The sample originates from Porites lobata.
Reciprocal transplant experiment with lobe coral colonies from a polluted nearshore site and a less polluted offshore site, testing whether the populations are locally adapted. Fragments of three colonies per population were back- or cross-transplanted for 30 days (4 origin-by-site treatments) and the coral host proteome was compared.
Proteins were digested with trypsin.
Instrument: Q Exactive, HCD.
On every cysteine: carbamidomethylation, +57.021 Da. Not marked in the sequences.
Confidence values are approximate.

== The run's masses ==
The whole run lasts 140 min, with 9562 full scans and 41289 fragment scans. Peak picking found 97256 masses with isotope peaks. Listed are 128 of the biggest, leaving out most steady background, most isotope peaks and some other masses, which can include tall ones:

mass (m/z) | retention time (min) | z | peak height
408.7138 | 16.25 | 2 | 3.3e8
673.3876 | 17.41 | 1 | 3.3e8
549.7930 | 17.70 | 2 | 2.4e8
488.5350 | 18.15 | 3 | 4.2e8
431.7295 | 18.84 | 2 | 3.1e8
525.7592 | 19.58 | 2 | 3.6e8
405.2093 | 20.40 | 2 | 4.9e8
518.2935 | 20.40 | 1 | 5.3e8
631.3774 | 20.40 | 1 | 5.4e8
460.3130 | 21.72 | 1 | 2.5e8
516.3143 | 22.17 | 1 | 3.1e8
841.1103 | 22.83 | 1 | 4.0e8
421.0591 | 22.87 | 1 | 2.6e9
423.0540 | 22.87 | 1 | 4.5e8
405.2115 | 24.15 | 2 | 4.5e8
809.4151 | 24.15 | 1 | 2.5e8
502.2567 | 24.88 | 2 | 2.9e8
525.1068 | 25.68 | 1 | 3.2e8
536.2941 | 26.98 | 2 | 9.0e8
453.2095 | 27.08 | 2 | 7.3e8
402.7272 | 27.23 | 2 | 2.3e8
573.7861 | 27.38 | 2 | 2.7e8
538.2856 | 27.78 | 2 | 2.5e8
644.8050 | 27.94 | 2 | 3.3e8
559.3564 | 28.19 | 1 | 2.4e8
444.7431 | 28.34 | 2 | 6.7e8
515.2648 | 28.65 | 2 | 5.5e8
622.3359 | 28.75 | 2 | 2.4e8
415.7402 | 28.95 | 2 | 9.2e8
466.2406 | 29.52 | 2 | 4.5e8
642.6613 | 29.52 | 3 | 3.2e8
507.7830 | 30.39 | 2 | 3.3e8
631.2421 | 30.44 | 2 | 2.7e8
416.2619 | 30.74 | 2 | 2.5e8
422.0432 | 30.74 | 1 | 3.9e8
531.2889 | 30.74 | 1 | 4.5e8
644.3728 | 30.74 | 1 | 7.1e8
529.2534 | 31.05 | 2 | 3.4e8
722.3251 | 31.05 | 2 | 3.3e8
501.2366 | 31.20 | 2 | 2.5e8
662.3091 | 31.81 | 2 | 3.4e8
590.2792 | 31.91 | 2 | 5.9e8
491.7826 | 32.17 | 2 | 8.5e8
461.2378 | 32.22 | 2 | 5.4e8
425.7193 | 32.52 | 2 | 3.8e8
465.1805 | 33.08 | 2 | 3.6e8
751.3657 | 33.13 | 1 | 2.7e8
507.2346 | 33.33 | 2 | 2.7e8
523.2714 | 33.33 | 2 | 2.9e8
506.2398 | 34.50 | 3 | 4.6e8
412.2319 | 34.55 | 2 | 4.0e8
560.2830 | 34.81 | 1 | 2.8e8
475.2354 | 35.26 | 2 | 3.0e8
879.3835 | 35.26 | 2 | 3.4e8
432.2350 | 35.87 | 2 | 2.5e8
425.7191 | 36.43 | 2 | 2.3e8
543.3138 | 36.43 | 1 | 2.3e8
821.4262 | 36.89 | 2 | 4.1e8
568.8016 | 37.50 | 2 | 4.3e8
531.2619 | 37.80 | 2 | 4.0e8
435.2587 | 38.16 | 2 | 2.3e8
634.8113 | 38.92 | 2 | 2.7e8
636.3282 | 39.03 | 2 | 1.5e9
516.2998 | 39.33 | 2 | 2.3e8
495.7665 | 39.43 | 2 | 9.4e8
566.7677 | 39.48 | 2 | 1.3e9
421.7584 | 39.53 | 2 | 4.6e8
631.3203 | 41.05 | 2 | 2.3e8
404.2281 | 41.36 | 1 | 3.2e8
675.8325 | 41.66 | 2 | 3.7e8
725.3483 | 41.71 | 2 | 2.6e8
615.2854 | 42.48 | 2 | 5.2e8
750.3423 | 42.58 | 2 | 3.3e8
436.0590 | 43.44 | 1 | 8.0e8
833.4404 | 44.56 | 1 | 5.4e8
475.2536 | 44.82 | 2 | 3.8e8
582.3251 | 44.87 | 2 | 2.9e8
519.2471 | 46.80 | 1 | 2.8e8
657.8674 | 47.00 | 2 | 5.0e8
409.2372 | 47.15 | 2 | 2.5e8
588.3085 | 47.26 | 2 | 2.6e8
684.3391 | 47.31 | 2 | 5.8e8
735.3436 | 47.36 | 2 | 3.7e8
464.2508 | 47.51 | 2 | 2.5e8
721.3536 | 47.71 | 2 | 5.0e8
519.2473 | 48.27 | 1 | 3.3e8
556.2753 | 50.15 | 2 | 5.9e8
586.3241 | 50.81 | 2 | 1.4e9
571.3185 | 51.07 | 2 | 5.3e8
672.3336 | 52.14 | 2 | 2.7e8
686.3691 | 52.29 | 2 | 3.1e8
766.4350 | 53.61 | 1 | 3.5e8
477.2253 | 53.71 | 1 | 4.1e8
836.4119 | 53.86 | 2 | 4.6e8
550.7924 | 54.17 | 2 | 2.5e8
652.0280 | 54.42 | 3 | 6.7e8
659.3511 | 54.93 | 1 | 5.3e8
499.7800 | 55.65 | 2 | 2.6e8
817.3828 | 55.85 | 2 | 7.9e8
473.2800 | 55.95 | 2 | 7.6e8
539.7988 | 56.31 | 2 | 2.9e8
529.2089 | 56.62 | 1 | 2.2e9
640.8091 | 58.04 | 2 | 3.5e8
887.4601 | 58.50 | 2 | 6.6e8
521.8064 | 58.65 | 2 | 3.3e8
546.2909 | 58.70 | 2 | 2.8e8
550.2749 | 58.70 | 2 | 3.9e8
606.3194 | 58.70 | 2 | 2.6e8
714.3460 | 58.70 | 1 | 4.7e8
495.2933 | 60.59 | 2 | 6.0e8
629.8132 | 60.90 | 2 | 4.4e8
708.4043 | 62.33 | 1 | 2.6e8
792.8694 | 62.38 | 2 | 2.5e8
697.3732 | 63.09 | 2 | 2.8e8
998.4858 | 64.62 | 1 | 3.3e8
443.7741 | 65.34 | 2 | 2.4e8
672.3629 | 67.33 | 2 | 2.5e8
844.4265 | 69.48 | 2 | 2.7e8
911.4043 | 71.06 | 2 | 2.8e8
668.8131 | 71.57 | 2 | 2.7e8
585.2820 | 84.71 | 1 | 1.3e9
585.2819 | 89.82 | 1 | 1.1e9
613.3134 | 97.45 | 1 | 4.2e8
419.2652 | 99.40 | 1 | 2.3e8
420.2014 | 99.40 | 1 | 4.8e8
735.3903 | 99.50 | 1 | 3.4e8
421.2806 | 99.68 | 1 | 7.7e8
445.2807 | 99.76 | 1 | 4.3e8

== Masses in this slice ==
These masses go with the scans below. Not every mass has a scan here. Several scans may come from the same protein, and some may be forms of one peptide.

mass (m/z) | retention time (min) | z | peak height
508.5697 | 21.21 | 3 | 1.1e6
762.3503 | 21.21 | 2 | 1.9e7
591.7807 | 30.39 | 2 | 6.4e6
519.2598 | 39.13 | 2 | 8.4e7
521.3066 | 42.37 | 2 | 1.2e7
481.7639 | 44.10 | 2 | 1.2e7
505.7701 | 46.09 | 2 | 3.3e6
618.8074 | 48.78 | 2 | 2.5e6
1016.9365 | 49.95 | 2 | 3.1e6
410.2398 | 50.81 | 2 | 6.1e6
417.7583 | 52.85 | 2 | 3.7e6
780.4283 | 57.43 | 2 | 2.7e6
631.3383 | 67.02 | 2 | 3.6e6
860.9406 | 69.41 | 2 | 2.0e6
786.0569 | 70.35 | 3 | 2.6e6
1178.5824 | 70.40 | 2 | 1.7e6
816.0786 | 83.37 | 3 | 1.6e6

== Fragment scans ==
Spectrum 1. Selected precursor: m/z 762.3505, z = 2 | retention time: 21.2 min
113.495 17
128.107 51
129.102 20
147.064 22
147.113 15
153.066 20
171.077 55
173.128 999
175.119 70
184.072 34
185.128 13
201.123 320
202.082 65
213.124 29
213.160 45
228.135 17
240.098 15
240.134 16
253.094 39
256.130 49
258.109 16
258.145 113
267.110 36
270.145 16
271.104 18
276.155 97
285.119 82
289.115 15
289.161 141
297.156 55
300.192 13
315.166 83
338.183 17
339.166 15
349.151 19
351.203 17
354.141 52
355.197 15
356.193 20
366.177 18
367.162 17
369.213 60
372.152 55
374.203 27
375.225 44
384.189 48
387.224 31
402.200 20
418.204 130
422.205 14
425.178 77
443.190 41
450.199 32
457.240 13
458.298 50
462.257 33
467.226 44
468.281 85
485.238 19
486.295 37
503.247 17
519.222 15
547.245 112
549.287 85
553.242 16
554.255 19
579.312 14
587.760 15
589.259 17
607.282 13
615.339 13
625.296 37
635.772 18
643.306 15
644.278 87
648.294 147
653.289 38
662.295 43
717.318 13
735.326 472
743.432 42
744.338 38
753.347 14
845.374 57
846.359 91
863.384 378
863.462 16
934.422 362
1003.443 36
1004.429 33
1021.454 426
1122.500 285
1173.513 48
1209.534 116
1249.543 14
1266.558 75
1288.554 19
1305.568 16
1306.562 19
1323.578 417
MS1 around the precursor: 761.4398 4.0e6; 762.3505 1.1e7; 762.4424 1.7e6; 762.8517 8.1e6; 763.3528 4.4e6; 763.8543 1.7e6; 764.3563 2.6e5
Ranked matches: {"SIGGSTSAQSTEENR": 0.99}
Source protein: SGTA homodimerisation domain-containing protein (PLOB_00006125, A0ABN8QHD5)
Assignments:
* 173.128 = a2
* 175.119 = y1
* 184.072 = int(GGS-H2O)
* 201.123 = b2
* 202.082 = int(GGS)
* 228.135 = int(IGG)
* 240.134 = b3-H2O
* 258.145 = b3
* 289.161 = y2
* 297.156 = b4-H2O
* 315.166 = b4
* 374.203 = a5
* 384.189 = b5-H2O
* 402.200 = b5
* 418.204 = y3
* 485.238 = b6-H2O
* 503.247 = b6
* 547.245 = y4
* 553.242 = y10-NH3++
* 643.306 = b8-H2O
* 648.294 = y5
* 653.289 = y13-H2O++
* 662.295 = y13++
* 717.318 = y6-H2O
* 735.326 = y6
* 753.347 = precursor-H2O++
* 845.374 = y7-H2O
* 846.359 = y7-NH3
* 863.384 = y7
* 934.422 = y8
* 1003.443 = y9-H2O
* 1004.429 = y9-NH3
* 1021.454 = y9
* 1122.500 = y10
* 1209.534 = y11
* 1266.558 = y12
* 1305.568 = y13-H2O
* 1306.562 = y13-NH3
* 1323.578 = y13

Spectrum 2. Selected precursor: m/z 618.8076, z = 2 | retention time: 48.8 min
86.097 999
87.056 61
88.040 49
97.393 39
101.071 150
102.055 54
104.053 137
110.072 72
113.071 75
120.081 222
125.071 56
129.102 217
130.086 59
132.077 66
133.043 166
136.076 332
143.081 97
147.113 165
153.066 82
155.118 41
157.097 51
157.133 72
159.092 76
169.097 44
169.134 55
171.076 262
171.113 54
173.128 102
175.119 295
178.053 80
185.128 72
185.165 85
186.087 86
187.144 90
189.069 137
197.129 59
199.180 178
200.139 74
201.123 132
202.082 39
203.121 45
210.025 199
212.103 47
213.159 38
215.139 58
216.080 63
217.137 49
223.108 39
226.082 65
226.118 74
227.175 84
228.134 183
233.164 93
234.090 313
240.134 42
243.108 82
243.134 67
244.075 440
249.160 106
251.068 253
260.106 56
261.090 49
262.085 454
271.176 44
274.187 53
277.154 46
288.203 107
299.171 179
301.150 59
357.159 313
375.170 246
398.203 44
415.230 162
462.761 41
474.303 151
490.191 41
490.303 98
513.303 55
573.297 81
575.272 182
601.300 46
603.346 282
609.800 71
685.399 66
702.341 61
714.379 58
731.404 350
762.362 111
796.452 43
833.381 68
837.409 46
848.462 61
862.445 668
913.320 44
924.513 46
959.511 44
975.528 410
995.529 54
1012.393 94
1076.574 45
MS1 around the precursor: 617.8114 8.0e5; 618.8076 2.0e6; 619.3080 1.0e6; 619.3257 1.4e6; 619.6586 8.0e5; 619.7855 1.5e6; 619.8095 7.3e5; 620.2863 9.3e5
Ranked matches: {"CTIMQESVIR": 0.99}
Source protein: mannose-1-phosphate guanylyltransferase (PLOB_00006782, A0ABN8QHD2)
Assignments:
* 86.097 = imm(L/I)
* 101.071 = imm(Q)
* 102.055 = imm(E)
* 104.053 = imm(M)
* 133.043 = a1
* 175.119 = y1
* 185.165 = int(VI-CO)
* 187.144 = int(TI-CO)
* 197.129 = int(TI-H2O)
* 213.159 = int(VI)
* 215.139 = int(TI)
* 234.090 = a2
* 244.075 = b2-H2O
* 260.106 = int(MQ)
* 262.085 = b2
* 271.176 = y2-NH3
* 288.203 = y2
* 357.159 = b3-H2O
* 375.170 = b3
* 474.303 = y4
* 603.346 = y5
* 609.800 = precursor-H2O++
* 714.379 = y6-NH3
* 731.404 = y6
* 862.445 = y7
* 975.528 = y8
* 1076.574 = y9
Looks chimeric with: VGDKLPSVQVMEGTPNGK (3+, m/z 619.33): y1 147.113, b2 157.097, y4 415.230, b5 513.303, y6 573.297, y7 702.341, b8 796.452, y8 833.381, b9 924.513

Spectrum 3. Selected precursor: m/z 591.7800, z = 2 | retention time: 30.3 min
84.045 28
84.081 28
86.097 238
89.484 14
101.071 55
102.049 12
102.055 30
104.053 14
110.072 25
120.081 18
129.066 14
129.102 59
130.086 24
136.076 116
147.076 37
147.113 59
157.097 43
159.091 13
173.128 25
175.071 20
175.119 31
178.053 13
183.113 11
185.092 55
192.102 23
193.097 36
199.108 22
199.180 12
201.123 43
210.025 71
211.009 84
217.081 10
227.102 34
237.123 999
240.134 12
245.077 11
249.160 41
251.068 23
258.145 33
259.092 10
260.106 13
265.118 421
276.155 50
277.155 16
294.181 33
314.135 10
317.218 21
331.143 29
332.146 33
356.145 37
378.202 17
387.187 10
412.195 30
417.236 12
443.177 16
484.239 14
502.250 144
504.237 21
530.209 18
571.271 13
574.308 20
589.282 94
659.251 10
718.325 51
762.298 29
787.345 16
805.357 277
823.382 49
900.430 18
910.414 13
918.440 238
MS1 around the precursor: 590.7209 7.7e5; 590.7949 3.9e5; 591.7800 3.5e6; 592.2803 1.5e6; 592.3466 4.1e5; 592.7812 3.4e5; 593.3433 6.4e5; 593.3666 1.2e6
Ranked matches: {"TYISESPEEK": 0.99}
Source protein: Arrestin C-terminal-like domain-containing protein (PLOB_00012649, A0ABN8NHD3)
Assignments:
* 84.045 = imm(E-H2O)
* 84.081 = imm(K-NH3)
* 86.097 = imm(L/I)
* 102.055 = imm(E)
* 129.102 = y1-H2O
* 130.086 = y1-NH3
* 136.076 = imm(Y)
* 147.113 = y1
* 157.097 = int(SP-CO)
* 173.128 = int(IS-CO)
* 183.113 = int(IS-H2O)
* 185.092 = int(SP)
* 199.108 = int(PE-CO)
* 201.123 = int(IS)
* 217.081 = int(SE)
* 227.102 = int(PE)
* 237.123 = a2
* 249.160 = int(YI-CO)
* 258.145 = y2-H2O
* 259.092 = int(EE)
* 265.118 = b2
* 276.155 = y2
* 277.155 = int(YI)
* 314.135 = int(ESP)
* 356.145 = int(PEE)
* 378.202 = b3
* 387.187 = y3-H2O
* 443.177 = int(ESPE)
* 484.239 = y4-H2O
* 502.250 = y4
* 571.271 = y5-H2O
* 589.282 = y5
* 718.325 = y6
* 787.345 = y7-H2O
* 805.357 = y7
* 900.430 = y8-H2O
* 918.440 = y8

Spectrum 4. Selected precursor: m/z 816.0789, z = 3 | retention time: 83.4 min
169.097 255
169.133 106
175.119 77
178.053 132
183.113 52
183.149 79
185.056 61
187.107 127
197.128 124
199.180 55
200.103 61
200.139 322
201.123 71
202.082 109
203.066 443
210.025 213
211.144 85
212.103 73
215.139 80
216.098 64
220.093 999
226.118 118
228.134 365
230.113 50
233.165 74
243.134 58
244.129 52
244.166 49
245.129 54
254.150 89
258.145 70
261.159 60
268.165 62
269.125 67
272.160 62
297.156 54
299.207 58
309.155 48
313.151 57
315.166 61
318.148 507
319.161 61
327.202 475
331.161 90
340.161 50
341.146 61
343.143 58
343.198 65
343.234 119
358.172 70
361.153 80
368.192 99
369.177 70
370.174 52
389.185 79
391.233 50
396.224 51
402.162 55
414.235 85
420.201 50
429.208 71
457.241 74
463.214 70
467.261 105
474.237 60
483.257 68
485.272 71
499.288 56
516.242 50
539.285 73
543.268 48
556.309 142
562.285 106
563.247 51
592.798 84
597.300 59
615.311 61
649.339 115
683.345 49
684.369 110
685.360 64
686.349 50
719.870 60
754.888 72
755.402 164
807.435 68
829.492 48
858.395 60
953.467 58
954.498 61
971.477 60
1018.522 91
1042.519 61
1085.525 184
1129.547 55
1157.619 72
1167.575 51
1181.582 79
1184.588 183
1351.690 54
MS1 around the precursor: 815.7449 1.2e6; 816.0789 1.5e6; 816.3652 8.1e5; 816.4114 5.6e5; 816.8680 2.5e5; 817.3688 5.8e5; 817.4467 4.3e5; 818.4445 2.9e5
Ranked matches: no peptide assigned

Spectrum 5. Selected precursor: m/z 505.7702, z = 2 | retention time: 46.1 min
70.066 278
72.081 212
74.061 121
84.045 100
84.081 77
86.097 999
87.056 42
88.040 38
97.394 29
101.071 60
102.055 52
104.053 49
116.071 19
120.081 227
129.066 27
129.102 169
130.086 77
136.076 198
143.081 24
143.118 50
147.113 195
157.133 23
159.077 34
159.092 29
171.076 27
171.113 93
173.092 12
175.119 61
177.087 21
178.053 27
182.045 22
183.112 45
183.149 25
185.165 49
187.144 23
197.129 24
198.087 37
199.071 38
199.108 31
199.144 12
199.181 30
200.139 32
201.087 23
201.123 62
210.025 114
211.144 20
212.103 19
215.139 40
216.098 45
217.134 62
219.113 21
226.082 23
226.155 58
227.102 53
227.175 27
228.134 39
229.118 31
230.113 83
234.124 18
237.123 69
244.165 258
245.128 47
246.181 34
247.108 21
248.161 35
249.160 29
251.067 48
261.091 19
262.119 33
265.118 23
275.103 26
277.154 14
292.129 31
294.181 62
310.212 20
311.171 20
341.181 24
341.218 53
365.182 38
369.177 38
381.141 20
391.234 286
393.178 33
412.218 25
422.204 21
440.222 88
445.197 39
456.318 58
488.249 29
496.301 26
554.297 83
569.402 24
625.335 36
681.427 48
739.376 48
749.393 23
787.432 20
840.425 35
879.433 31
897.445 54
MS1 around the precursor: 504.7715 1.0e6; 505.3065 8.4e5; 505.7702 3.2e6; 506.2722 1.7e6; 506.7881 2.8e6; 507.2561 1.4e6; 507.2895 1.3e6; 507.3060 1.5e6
Ranked matches: {"LGTNAYPFK": 0.99}
Source protein: Arrestin C-terminal-like domain-containing protein (PLOB_00012649, A0ABN8NHD3)
Assignments:
* 70.066 = imm(P)
* 74.061 = imm(T)
* 84.081 = imm(K-NH3)
* 86.097 = imm(L/I)
* 87.056 = imm(N)
* 120.081 = imm(F)
* 129.102 = y1-H2O
* 130.086 = y1-NH3
* 136.076 = imm(Y)
* 143.118 = a2
* 147.113 = y1
* 159.077 = int(GT)
* 171.113 = b2
* 198.087 = int(TN-H2O)
* 216.098 = int(TN)
* 217.134 = int(PF-CO)
* 244.165 = a3
* 245.128 = int(PF)
* 277.154 = y2-NH3
* 294.181 = y2
* 369.177 = b4-NH3
* 391.234 = y3
* 554.297 = y4
* 625.335 = y5
* 739.376 = y6
* 840.425 = y7
* 879.433 = y8-H2O
* 897.445 = y8

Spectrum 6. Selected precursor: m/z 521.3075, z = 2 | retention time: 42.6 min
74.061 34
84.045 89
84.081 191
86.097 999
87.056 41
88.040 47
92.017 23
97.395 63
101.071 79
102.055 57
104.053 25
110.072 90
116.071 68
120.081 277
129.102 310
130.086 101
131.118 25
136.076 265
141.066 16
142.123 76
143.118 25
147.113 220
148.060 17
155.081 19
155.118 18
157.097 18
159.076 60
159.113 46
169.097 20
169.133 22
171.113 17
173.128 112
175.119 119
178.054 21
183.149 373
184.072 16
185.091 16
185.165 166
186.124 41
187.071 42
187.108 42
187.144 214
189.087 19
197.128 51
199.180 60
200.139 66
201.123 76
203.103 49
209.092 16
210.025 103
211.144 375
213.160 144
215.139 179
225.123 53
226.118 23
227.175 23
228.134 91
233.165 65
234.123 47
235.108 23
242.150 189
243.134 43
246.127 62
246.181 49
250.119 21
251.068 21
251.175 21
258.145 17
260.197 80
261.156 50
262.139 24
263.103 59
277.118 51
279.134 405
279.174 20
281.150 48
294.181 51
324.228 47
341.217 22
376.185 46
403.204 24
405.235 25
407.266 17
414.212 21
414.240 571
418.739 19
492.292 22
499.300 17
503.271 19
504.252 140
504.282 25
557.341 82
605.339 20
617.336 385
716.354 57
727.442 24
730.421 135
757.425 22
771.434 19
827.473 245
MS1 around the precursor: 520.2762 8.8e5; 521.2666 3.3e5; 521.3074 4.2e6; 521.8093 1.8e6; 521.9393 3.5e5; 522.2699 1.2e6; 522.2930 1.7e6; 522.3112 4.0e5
Ranked matches: {"LTPLLTNNR": 0.99}
Source protein: Arrestin C-terminal-like domain-containing protein (PLOB_00012649, A0ABN8NHD3)
Assignments:
* 74.061 = imm(T)
* 86.097 = imm(L/I)
* 87.056 = imm(N)
* 175.119 = y1
* 187.144 = a2
* 197.128 = b2-H2O
* 215.139 = b2
* 294.181 = b3-H2O
* 324.228 = int(PLL)
* 403.204 = y3
* 405.235 = y7-H2O++
* 407.266 = b4-H2O
* 414.240 = y7++
* 504.252 = y4
* 617.336 = y5
* 730.421 = y6
* 827.473 = y7

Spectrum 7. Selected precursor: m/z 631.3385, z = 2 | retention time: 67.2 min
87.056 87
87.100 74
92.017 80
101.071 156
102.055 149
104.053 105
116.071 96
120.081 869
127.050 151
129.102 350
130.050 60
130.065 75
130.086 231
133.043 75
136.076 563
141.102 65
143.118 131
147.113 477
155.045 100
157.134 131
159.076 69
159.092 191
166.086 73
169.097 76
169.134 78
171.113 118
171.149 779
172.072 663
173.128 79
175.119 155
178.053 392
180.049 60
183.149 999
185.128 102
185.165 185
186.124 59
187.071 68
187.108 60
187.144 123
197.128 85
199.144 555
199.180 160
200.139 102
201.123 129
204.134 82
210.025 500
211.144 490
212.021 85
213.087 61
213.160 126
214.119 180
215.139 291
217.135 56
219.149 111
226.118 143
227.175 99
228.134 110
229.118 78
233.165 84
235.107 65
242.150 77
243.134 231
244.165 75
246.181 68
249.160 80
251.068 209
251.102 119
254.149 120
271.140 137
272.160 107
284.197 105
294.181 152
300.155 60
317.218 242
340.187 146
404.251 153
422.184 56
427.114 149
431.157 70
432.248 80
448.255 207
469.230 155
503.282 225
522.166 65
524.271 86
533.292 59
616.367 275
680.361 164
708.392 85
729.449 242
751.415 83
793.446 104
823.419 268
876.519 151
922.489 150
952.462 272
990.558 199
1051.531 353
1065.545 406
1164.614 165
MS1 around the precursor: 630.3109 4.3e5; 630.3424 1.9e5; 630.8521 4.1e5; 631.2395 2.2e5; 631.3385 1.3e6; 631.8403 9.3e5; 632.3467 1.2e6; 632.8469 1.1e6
Ranked matches: {"PLEEIFESAVK": 0.99}
Source protein: SGTA homodimerisation domain-containing protein (PLOB_00006125, A0ABN8QHD5)
Assignments:
* 102.055 = imm(E)
* 120.081 = imm(F)
* 129.102 = y1-H2O
* 130.086 = y1-NH3
* 147.113 = y1
* 183.149 = a2
* 211.144 = b2
* 246.181 = y2
* 317.218 = y3
* 340.187 = b3
* 404.251 = y4
* 469.230 = b4
* 533.292 = y5
* 680.361 = y6
* 793.446 = y7
* 922.489 = y8
* 1051.531 = y9
* 1164.614 = y10

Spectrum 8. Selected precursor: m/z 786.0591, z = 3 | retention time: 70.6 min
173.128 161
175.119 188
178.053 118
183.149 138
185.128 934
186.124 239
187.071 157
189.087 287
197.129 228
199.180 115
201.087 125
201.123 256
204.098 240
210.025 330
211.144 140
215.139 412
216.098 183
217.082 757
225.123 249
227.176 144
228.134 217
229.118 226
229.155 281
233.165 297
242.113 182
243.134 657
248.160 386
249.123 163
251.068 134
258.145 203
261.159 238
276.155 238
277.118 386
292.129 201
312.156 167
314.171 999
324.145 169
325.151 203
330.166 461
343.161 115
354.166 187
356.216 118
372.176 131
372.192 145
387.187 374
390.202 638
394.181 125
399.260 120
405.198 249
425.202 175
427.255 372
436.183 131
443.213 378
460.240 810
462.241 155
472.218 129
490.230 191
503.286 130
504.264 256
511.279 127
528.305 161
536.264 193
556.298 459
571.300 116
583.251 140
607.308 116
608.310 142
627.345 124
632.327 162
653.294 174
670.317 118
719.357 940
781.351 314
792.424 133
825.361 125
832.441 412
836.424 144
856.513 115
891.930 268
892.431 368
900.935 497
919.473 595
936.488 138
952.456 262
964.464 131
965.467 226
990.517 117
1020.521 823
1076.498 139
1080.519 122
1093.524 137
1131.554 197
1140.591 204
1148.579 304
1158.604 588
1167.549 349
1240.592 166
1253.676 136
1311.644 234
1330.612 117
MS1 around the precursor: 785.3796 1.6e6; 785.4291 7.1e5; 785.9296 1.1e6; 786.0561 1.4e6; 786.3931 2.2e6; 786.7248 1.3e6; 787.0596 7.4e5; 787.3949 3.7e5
Ranked matches: {"ALELEPGSTFYQTSLSQVEEK": 0.99}
Source protein: SGTA homodimerisation domain-containing protein (PLOB_00006125, A0ABN8QHD5)
Assignments:
* 185.128 = b2
* 242.113 = int(PGS)
* 258.145 = y2-H2O
* 276.155 = y2
* 314.171 = b3
* 343.161 = int(PGST)
* 354.166 = int(ELE-H2O)
* 356.216 = int(LEL)
* 372.176 = int(ELE)
* 387.187 = y3-H2O
* 399.260 = a4
* 405.198 = y3
* 427.255 = b4
* 460.240 = y8++
* 490.230 = int(PGSTF)
* 504.264 = y4
* 528.305 = a5
* 556.298 = b5
* 632.327 = y5
* 653.294 = int(PGSTFY)
* 719.357 = y6
* 832.441 = y7
* 891.930 = y16-H2O++
* 892.431 = y16-NH3++
* 900.935 = y16++
* 919.473 = y8
* 1020.521 = y9
* 1131.554 = y10-NH3
* 1148.579 = y10
* 1311.644 = y11

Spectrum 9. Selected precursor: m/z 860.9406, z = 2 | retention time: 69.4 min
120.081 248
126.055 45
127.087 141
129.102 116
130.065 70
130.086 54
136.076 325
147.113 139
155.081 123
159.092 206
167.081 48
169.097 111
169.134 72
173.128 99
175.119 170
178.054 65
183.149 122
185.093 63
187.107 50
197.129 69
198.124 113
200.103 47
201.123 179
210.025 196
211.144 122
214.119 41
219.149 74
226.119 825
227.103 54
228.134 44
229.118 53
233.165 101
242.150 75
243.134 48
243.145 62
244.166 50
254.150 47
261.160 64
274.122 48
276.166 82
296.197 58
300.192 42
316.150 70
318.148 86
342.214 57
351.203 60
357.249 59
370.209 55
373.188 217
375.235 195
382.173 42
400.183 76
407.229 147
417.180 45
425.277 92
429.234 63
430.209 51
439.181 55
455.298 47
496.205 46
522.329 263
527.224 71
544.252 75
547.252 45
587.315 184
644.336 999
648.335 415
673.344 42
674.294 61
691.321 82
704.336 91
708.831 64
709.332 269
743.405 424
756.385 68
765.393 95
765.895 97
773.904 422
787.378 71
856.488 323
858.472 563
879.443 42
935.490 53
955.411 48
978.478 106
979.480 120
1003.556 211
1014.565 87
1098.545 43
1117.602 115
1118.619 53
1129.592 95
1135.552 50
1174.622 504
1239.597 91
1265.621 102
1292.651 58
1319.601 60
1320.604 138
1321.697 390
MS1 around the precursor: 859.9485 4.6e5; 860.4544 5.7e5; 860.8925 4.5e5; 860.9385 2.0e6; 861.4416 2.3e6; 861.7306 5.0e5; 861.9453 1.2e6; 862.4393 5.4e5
Ranked matches: {"SSPQFGNFLVGPDVTR": 0.99}
Source protein: Heparanase (PLOB_00025467, A0ABN8NNX2)
Assignments:
* 120.081 = imm(F)
* 175.119 = y1
* 254.150 = int(VGP)
* 276.166 = y2
* 316.150 = int(DVT)
* 373.188 = int(PQF)
* 375.235 = y3
* 382.173 = b4-H2O
* 400.183 = b4
* 430.209 = int(PQFG)
* 544.252 = int(PQFGN)
* 547.252 = b5
* 587.315 = y5
* 644.336 = y6
* 691.321 = int(PQFGNF)
* 743.405 = y7
* 765.393 = y14-NH3++
* 765.895 = y14-NH3++ M+1
* 773.904 = y14++
* 856.488 = y8
* 1003.556 = y9
* 1117.602 = y10
* 1174.622 = y11
* 1321.697 = y12

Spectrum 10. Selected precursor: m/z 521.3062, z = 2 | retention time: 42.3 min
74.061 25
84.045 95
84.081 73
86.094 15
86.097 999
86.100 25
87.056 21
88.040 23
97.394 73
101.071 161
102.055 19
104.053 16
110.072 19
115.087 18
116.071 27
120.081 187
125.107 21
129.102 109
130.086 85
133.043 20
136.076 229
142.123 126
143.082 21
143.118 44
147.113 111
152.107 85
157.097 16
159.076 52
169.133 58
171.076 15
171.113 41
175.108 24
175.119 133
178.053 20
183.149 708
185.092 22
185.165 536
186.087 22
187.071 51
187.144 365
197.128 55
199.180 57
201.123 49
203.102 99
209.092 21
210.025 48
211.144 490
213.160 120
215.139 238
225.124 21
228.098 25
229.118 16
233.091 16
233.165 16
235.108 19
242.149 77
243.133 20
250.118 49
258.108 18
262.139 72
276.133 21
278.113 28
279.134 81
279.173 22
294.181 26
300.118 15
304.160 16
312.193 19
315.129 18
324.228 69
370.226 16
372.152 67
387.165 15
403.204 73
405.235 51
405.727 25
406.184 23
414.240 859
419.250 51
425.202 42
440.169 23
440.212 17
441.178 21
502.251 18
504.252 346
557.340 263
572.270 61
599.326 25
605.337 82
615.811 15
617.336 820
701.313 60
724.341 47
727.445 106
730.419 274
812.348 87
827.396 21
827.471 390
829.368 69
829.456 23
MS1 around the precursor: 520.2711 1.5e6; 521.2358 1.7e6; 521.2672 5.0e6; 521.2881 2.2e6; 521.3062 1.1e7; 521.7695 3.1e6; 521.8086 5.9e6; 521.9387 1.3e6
The same precursor as scan 6 and at about the same time. Shared peaks include that scan's b2, y1, y3, y4, y5, y6, y7 and y7++.
Ranked matches: {"LTPLLTNNR": 0.99}
Source protein: Arrestin C-terminal-like domain-containing protein (PLOB_00012649, A0ABN8NHD3)
Assignments:
* 74.061 = imm(T)
* 86.097 = imm(L/I)
* 87.056 = imm(N)
* 175.119 = y1
* 183.149 = int(PL-CO)
* 187.144 = a2
* 197.128 = b2-H2O
* 211.144 = int(PL)
* 215.139 = b2
* 294.181 = b3-H2O
* 312.193 = b3
* 324.228 = int(PLL)
* 403.204 = y3
* 405.235 = y7-H2O++
* 405.727 = y7-NH3++
* 414.240 = y7++
* 504.252 = y4
* 599.326 = y5-H2O
* 617.336 = y5
* 730.419 = y6
* 827.471 = y7
Looks chimeric with: DAQGLPLTAR (2+, m/z 521.29): b2 187.071, b3 315.129, b4 372.152, y5 557.340, y7 727.445

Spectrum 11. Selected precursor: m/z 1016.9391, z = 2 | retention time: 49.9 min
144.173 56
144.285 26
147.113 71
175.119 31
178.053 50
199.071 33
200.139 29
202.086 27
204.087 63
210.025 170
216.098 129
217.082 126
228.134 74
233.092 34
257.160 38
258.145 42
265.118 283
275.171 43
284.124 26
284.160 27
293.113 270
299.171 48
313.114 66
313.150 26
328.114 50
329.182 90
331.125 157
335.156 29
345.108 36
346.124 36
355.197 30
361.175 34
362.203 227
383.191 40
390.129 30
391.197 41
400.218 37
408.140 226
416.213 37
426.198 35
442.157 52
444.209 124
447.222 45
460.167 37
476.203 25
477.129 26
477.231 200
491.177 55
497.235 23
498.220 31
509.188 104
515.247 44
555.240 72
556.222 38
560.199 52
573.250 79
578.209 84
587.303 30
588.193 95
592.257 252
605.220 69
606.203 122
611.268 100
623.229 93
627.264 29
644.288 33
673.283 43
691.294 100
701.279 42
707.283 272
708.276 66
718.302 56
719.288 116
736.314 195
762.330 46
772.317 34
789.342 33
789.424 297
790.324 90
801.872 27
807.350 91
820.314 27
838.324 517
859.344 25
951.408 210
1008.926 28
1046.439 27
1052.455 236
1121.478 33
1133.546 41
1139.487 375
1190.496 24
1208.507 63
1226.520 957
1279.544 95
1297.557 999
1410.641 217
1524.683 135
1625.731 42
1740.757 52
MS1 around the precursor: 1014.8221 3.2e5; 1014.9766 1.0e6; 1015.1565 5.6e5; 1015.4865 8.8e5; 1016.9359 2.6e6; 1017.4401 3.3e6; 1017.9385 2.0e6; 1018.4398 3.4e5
Ranked matches: {"YEDTNLASSTIMDDDSQK": 0.99}
Source protein: Arrestin C-terminal-like domain-containing protein (PLOB_00012649, A0ABN8NHD3)
Assignments:
* 147.113 = y1
* 199.071 = int(DT-H2O)
* 200.139 = int(NL-CO)
* 216.098 = int(TN)
* 217.082 = int(DT)
* 228.134 = int(NL)
* 257.160 = y2-H2O
* 258.145 = y2-NH3
* 265.118 = a2
* 275.171 = y2
* 293.113 = b2
* 299.171 = int(NLA)
* 313.114 = int(DTN-H2O)
* 328.114 = int(EDT-H2O)
* 329.182 = int(TNL)
* 331.125 = int(DTN)
* 346.124 = int(EDT)
* 362.203 = y3
* 390.129 = b3-H2O
* 400.218 = int(TNLA)
* 408.140 = b3
* 444.209 = int(DTNL)
* 460.167 = int(EDTN)
* 477.129 = int(MDDD)
* 477.231 = y4
* 491.177 = b4-H2O
* 509.188 = b4
* 592.257 = y5
* 605.220 = b5-H2O
* 606.203 = b5-NH3
* 623.229 = b5
* 707.283 = y6
* 718.302 = b6-H2O
* 719.288 = b6-NH3
* 736.314 = b6
* 789.342 = b7-H2O
* 790.324 = b7-NH3
* 807.350 = b7
* 820.314 = y7-H2O
* 838.324 = y7
* 951.408 = y8
* 1052.455 = y9
* 1121.478 = y10-H2O
* 1139.487 = y10
* 1208.507 = y11-H2O
* 1226.520 = y11
* 1279.544 = y12-H2O
* 1297.557 = y12
* 1410.641 = y13
* 1524.683 = y14
* 1625.731 = y15
* 1740.757 = y16

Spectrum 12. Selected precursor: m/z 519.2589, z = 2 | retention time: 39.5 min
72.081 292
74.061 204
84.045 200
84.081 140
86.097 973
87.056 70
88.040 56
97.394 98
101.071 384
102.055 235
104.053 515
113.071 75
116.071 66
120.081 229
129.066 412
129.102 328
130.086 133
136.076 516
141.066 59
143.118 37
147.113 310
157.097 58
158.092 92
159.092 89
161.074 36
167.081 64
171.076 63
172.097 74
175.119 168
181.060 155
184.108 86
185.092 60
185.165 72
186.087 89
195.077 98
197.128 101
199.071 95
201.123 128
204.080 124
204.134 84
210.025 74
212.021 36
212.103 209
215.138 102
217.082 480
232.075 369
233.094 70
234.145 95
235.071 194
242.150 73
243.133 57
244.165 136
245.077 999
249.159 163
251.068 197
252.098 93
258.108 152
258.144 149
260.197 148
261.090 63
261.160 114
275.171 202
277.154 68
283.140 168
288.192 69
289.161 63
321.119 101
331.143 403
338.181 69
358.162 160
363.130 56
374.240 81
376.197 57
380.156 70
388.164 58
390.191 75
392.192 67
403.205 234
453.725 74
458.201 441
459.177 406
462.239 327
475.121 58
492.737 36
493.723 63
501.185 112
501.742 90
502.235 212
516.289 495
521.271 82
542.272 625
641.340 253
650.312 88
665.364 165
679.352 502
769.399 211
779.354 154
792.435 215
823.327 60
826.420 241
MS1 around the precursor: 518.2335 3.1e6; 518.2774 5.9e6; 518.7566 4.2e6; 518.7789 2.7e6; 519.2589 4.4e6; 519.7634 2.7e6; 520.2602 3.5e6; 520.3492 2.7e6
Ranked matches: {"DELYINGGR at M+1": 0.99}
Source protein: mannose-1-phosphate guanylyltransferase (PLOB_00006782, A0ABN8QHD2)
Assignments:
* 84.045 = imm(E-H2O)
* 86.097 = imm(L/I)
* 87.056 = imm(N)
* 88.040 = a1
* 102.055 = imm(E)
* 136.076 = imm(Y)
* 158.092 = y1-NH3
* 175.119 = y1
* 217.082 = a2
* 245.077 = b2
* 289.161 = y3
* 358.162 = b3
* 403.205 = y4
* 516.289 = y5
* 679.352 = y6
* 792.435 = y7

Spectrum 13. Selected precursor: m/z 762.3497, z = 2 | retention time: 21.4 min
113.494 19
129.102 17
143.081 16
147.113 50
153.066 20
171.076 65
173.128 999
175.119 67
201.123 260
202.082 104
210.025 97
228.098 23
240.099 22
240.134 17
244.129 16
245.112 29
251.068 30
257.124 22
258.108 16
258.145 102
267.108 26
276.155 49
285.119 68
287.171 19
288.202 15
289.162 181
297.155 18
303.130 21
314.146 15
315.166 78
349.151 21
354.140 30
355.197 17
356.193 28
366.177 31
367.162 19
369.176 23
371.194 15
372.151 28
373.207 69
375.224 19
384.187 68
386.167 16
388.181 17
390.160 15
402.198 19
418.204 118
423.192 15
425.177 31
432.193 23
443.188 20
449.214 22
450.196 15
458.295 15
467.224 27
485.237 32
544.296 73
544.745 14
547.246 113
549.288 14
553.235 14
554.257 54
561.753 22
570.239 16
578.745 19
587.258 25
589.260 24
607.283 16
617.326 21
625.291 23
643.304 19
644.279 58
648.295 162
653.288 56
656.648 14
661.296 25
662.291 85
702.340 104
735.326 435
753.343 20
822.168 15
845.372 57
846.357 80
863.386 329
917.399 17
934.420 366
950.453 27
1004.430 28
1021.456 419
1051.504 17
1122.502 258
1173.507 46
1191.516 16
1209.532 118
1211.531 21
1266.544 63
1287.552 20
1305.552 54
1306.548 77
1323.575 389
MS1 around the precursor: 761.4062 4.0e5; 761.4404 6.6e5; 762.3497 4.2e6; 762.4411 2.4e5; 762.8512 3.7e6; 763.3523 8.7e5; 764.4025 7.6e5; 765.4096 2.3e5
Same precursor as scan 1 and at about the same time. Recurring here: that scan's y7, y8, y9, y10, y11, y12, y13 and y13++.
Ranked matches: {"SIGGSTSAQSTEENR": 0.99}
Source protein: SGTA homodimerisation domain-containing protein (PLOB_00006125, A0ABN8QHD5)
Assignments:
* 173.128 = a2
* 175.119 = y1
* 201.123 = b2
* 202.082 = int(GGS)
* 240.134 = b3-H2O
* 258.145 = b3
* 287.171 = a4
* 289.162 = y2
* 297.155 = b4-H2O
* 303.130 = int(GGST)
* 315.166 = b4
* 384.187 = b5-H2O
* 388.181 = int(TSAQ)
* 402.198 = b5
* 418.204 = y3
* 423.192 = y7-H2O++
* 432.193 = y7++
* 485.237 = b6-H2O
* 547.246 = y4
* 561.753 = y10++
* 643.304 = b8-H2O
* 648.295 = y5
* 653.288 = y13-H2O++
* 662.291 = y13++
* 735.326 = y6
* 753.343 = precursor-H2O++
* 845.372 = y7-H2O
* 846.357 = y7-NH3
* 863.386 = y7
* 917.399 = y8-NH3
* 934.420 = y8
* 1004.430 = y9-NH3
* 1021.456 = y9
* 1122.502 = y10
* 1191.516 = y11-H2O
* 1209.532 = y11
* 1266.544 = y12
* 1306.548 = y13-NH3
* 1323.575 = y13

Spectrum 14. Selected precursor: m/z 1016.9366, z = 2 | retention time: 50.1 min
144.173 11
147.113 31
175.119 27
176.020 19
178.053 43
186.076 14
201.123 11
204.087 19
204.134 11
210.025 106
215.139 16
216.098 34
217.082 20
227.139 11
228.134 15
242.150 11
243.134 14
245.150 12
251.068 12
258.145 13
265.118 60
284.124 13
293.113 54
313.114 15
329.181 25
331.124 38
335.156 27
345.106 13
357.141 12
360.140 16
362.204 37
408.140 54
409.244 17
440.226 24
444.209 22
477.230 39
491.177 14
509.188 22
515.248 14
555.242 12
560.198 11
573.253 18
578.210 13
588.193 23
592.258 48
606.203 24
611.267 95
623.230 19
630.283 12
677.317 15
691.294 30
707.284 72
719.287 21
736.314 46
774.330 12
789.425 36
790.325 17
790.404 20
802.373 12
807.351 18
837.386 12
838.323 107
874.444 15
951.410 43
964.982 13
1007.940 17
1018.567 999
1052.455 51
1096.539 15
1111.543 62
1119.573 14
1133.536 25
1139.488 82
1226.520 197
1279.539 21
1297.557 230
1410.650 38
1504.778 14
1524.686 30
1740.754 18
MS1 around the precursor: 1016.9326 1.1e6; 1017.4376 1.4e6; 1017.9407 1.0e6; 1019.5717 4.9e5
The same precursor as scan 11 and at about the same time. Shared peaks include that scan's y8, y9, y10, y11, y12, y13, y14 and y16.
Ranked matches: {"YEDTNLASSTIMDDDSQK": 0.99}
Source protein: Arrestin C-terminal-like domain-containing protein (PLOB_00012649, A0ABN8NHD3)
Assignments:
* 147.113 = y1
* 215.139 = int(TI)
* 216.098 = int(TN)
* 217.082 = int(DT)
* 228.134 = int(NL)
* 258.145 = y2-NH3
* 265.118 = a2
* 293.113 = b2
* 313.114 = int(DTN-H2O)
* 329.181 = int(TNL)
* 331.124 = int(DTN)
* 362.204 = y3
* 408.140 = b3
* 444.209 = int(DTNL)
* 477.230 = y4
* 491.177 = b4-H2O
* 509.188 = b4
* 592.258 = y5
* 606.203 = b5-NH3
* 623.230 = b5
* 707.284 = y6
* 719.287 = b6-NH3
* 736.314 = b6
* 790.325 = b7-NH3
* 807.351 = b7
* 838.323 = y7
* 951.410 = y8
* 1007.940 = precursor-H2O++
* 1052.455 = y9
* 1139.488 = y10
* 1226.520 = y11
* 1279.539 = y12-H2O
* 1297.557 = y12
* 1410.650 = y13
* 1524.686 = y14
* 1740.754 = y16

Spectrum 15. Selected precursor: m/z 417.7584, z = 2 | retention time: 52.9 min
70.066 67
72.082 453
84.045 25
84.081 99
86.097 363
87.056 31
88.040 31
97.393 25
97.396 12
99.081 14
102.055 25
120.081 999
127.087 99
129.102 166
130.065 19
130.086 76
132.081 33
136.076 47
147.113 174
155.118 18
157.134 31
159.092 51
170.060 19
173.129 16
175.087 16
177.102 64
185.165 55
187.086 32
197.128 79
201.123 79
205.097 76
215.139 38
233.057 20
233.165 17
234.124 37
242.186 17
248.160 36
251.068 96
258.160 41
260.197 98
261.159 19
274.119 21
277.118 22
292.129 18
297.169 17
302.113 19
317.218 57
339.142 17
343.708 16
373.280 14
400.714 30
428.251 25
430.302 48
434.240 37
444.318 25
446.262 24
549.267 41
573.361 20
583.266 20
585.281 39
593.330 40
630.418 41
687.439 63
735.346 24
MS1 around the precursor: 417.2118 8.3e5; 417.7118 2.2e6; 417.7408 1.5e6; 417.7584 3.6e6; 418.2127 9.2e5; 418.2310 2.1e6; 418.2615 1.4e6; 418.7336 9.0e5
Ranked matches: {"FGSIGIIK": 0.98}
Source protein: RNA-binding protein cabeza (PLOB_00019663, A0ABN8NN27)
Assignments:
* 84.081 = imm(K-NH3)
* 86.097 = imm(L/I)
* 120.081 = imm(F)
* 129.102 = y1-H2O
* 130.086 = y1-NH3
* 147.113 = y1
* 173.129 = int(SI-CO)
* 177.102 = a2
* 187.086 = b2-H2O
* 201.123 = int(SI)
* 205.097 = b2
* 242.186 = y2-H2O
* 260.197 = y2
* 274.119 = b3-H2O
* 292.129 = b3
* 373.280 = y3
* 430.302 = y4
* 630.418 = y6
* 687.439 = y7

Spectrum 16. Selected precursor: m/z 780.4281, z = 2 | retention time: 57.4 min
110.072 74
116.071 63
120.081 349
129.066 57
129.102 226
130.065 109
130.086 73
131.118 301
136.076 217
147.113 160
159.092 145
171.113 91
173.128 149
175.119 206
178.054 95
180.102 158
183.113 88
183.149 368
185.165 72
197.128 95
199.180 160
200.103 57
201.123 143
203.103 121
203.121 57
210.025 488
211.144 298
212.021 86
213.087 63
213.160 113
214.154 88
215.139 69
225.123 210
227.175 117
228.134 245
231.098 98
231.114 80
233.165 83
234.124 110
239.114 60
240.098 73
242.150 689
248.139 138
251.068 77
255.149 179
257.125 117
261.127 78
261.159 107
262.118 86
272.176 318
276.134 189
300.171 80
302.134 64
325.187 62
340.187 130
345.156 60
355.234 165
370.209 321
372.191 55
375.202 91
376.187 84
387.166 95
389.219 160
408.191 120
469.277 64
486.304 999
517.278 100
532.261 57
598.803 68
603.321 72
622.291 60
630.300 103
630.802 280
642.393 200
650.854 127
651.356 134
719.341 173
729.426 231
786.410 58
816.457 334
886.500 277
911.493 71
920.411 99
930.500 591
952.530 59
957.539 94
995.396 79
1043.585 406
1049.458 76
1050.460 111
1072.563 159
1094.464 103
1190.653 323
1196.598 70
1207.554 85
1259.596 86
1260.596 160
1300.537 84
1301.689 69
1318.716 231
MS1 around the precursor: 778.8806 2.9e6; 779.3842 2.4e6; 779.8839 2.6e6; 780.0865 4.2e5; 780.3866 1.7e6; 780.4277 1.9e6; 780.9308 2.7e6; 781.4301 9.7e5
Ranked matches: {"LQQFLNSSGVPLTR": 0.99}
Source protein: calcium/calmodulin-dependent protein kinase (PLOB_00050100, A0ABN8Q0D4)
Assignments:
* 120.081 = imm(F)
* 175.119 = y1
* 214.154 = a2
* 225.123 = b2-NH3
* 242.150 = b2
* 370.209 = b3
* 375.202 = int(FLN)
* 389.219 = int(QFL)
* 469.277 = y4-NH3
* 486.304 = y4
* 517.278 = b4
* 642.393 = y6
* 650.854 = y12-H2O++
* 651.356 = y12-H2O++ M+1
* 729.426 = y7
* 816.457 = y8
* 930.500 = y9
* 1043.585 = y10
* 1190.653 = y11
* 1301.689 = y12-NH3
* 1318.716 = y12

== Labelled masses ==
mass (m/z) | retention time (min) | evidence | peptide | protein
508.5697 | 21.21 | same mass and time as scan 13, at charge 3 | SIGGSTSAQSTEENR | SGTA homodimerisation domain-containing protein (A0ABN8QHD5)
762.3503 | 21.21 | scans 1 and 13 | SIGGSTSAQSTEENR | SGTA homodimerisation domain-containing protein (A0ABN8QHD5)
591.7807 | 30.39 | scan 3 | TYISESPEEK | Arrestin C-terminal-like domain-containing protein (A0ABN8NHD3)
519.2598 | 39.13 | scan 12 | DELYINGGR at M+1 | mannose-1-phosphate guanylyltransferase (A0ABN8QHD2)
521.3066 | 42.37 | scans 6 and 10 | LTPLLTNNR | Arrestin C-terminal-like domain-containing protein (A0ABN8NHD3)
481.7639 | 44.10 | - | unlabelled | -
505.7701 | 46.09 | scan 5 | LGTNAYPFK | Arrestin C-terminal-like domain-containing protein (A0ABN8NHD3)
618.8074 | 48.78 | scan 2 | CTIMQESVIR | mannose-1-phosphate guanylyltransferase (A0ABN8QHD2)
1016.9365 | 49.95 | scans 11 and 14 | YEDTNLASSTIMDDDSQK | Arrestin C-terminal-like domain-containing protein (A0ABN8NHD3)
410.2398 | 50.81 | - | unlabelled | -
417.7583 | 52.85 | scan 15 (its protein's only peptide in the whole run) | FGSIGIIK | RNA-binding protein cabeza (A0ABN8NN27) (rests on one peptide)
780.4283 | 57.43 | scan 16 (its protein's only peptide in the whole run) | LQQFLNSSGVPLTR | calcium/calmodulin-dependent protein kinase (A0ABN8Q0D4) (rests on one peptide)
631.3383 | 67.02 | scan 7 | PLEEIFESAVK | SGTA homodimerisation domain-containing protein (A0ABN8QHD5)
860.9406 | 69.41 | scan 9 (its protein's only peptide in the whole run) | SSPQFGNFLVGPDVTR | Heparanase (A0ABN8NNX2) (rests on one peptide)
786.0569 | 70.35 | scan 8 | ALELEPGSTFYQTSLSQVEEK | SGTA homodimerisation domain-containing protein (A0ABN8QHD5)
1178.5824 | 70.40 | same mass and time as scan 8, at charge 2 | ALELEPGSTFYQTSLSQVEEK | SGTA homodimerisation domain-containing protein (A0ABN8QHD5)
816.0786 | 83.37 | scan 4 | unlabelled | -

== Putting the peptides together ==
- Scans 1, 7, 8 and 13: 3 peptides of SGTA homodimerisation domain-containing protein (PLOB_00006125, A0ABN8QHD5). These scans cover residues 81-106 and 203-223 of its 341 residues.
- Scans 2 and 12: 2 peptides of mannose-1-phosphate guanylyltransferase (PLOB_00006782, A0ABN8QHD2). These scans cover residues 289-298 and 334-342 of its 360 residues.
- Scans 3, 5, 6, 10, 11 and 14: 4 peptides of Arrestin C-terminal-like domain-containing protein (PLOB_00012649, A0ABN8NHD3). These scans cover residues 95-103, 135-144, 263-271 and 284-301 of its 410 residues.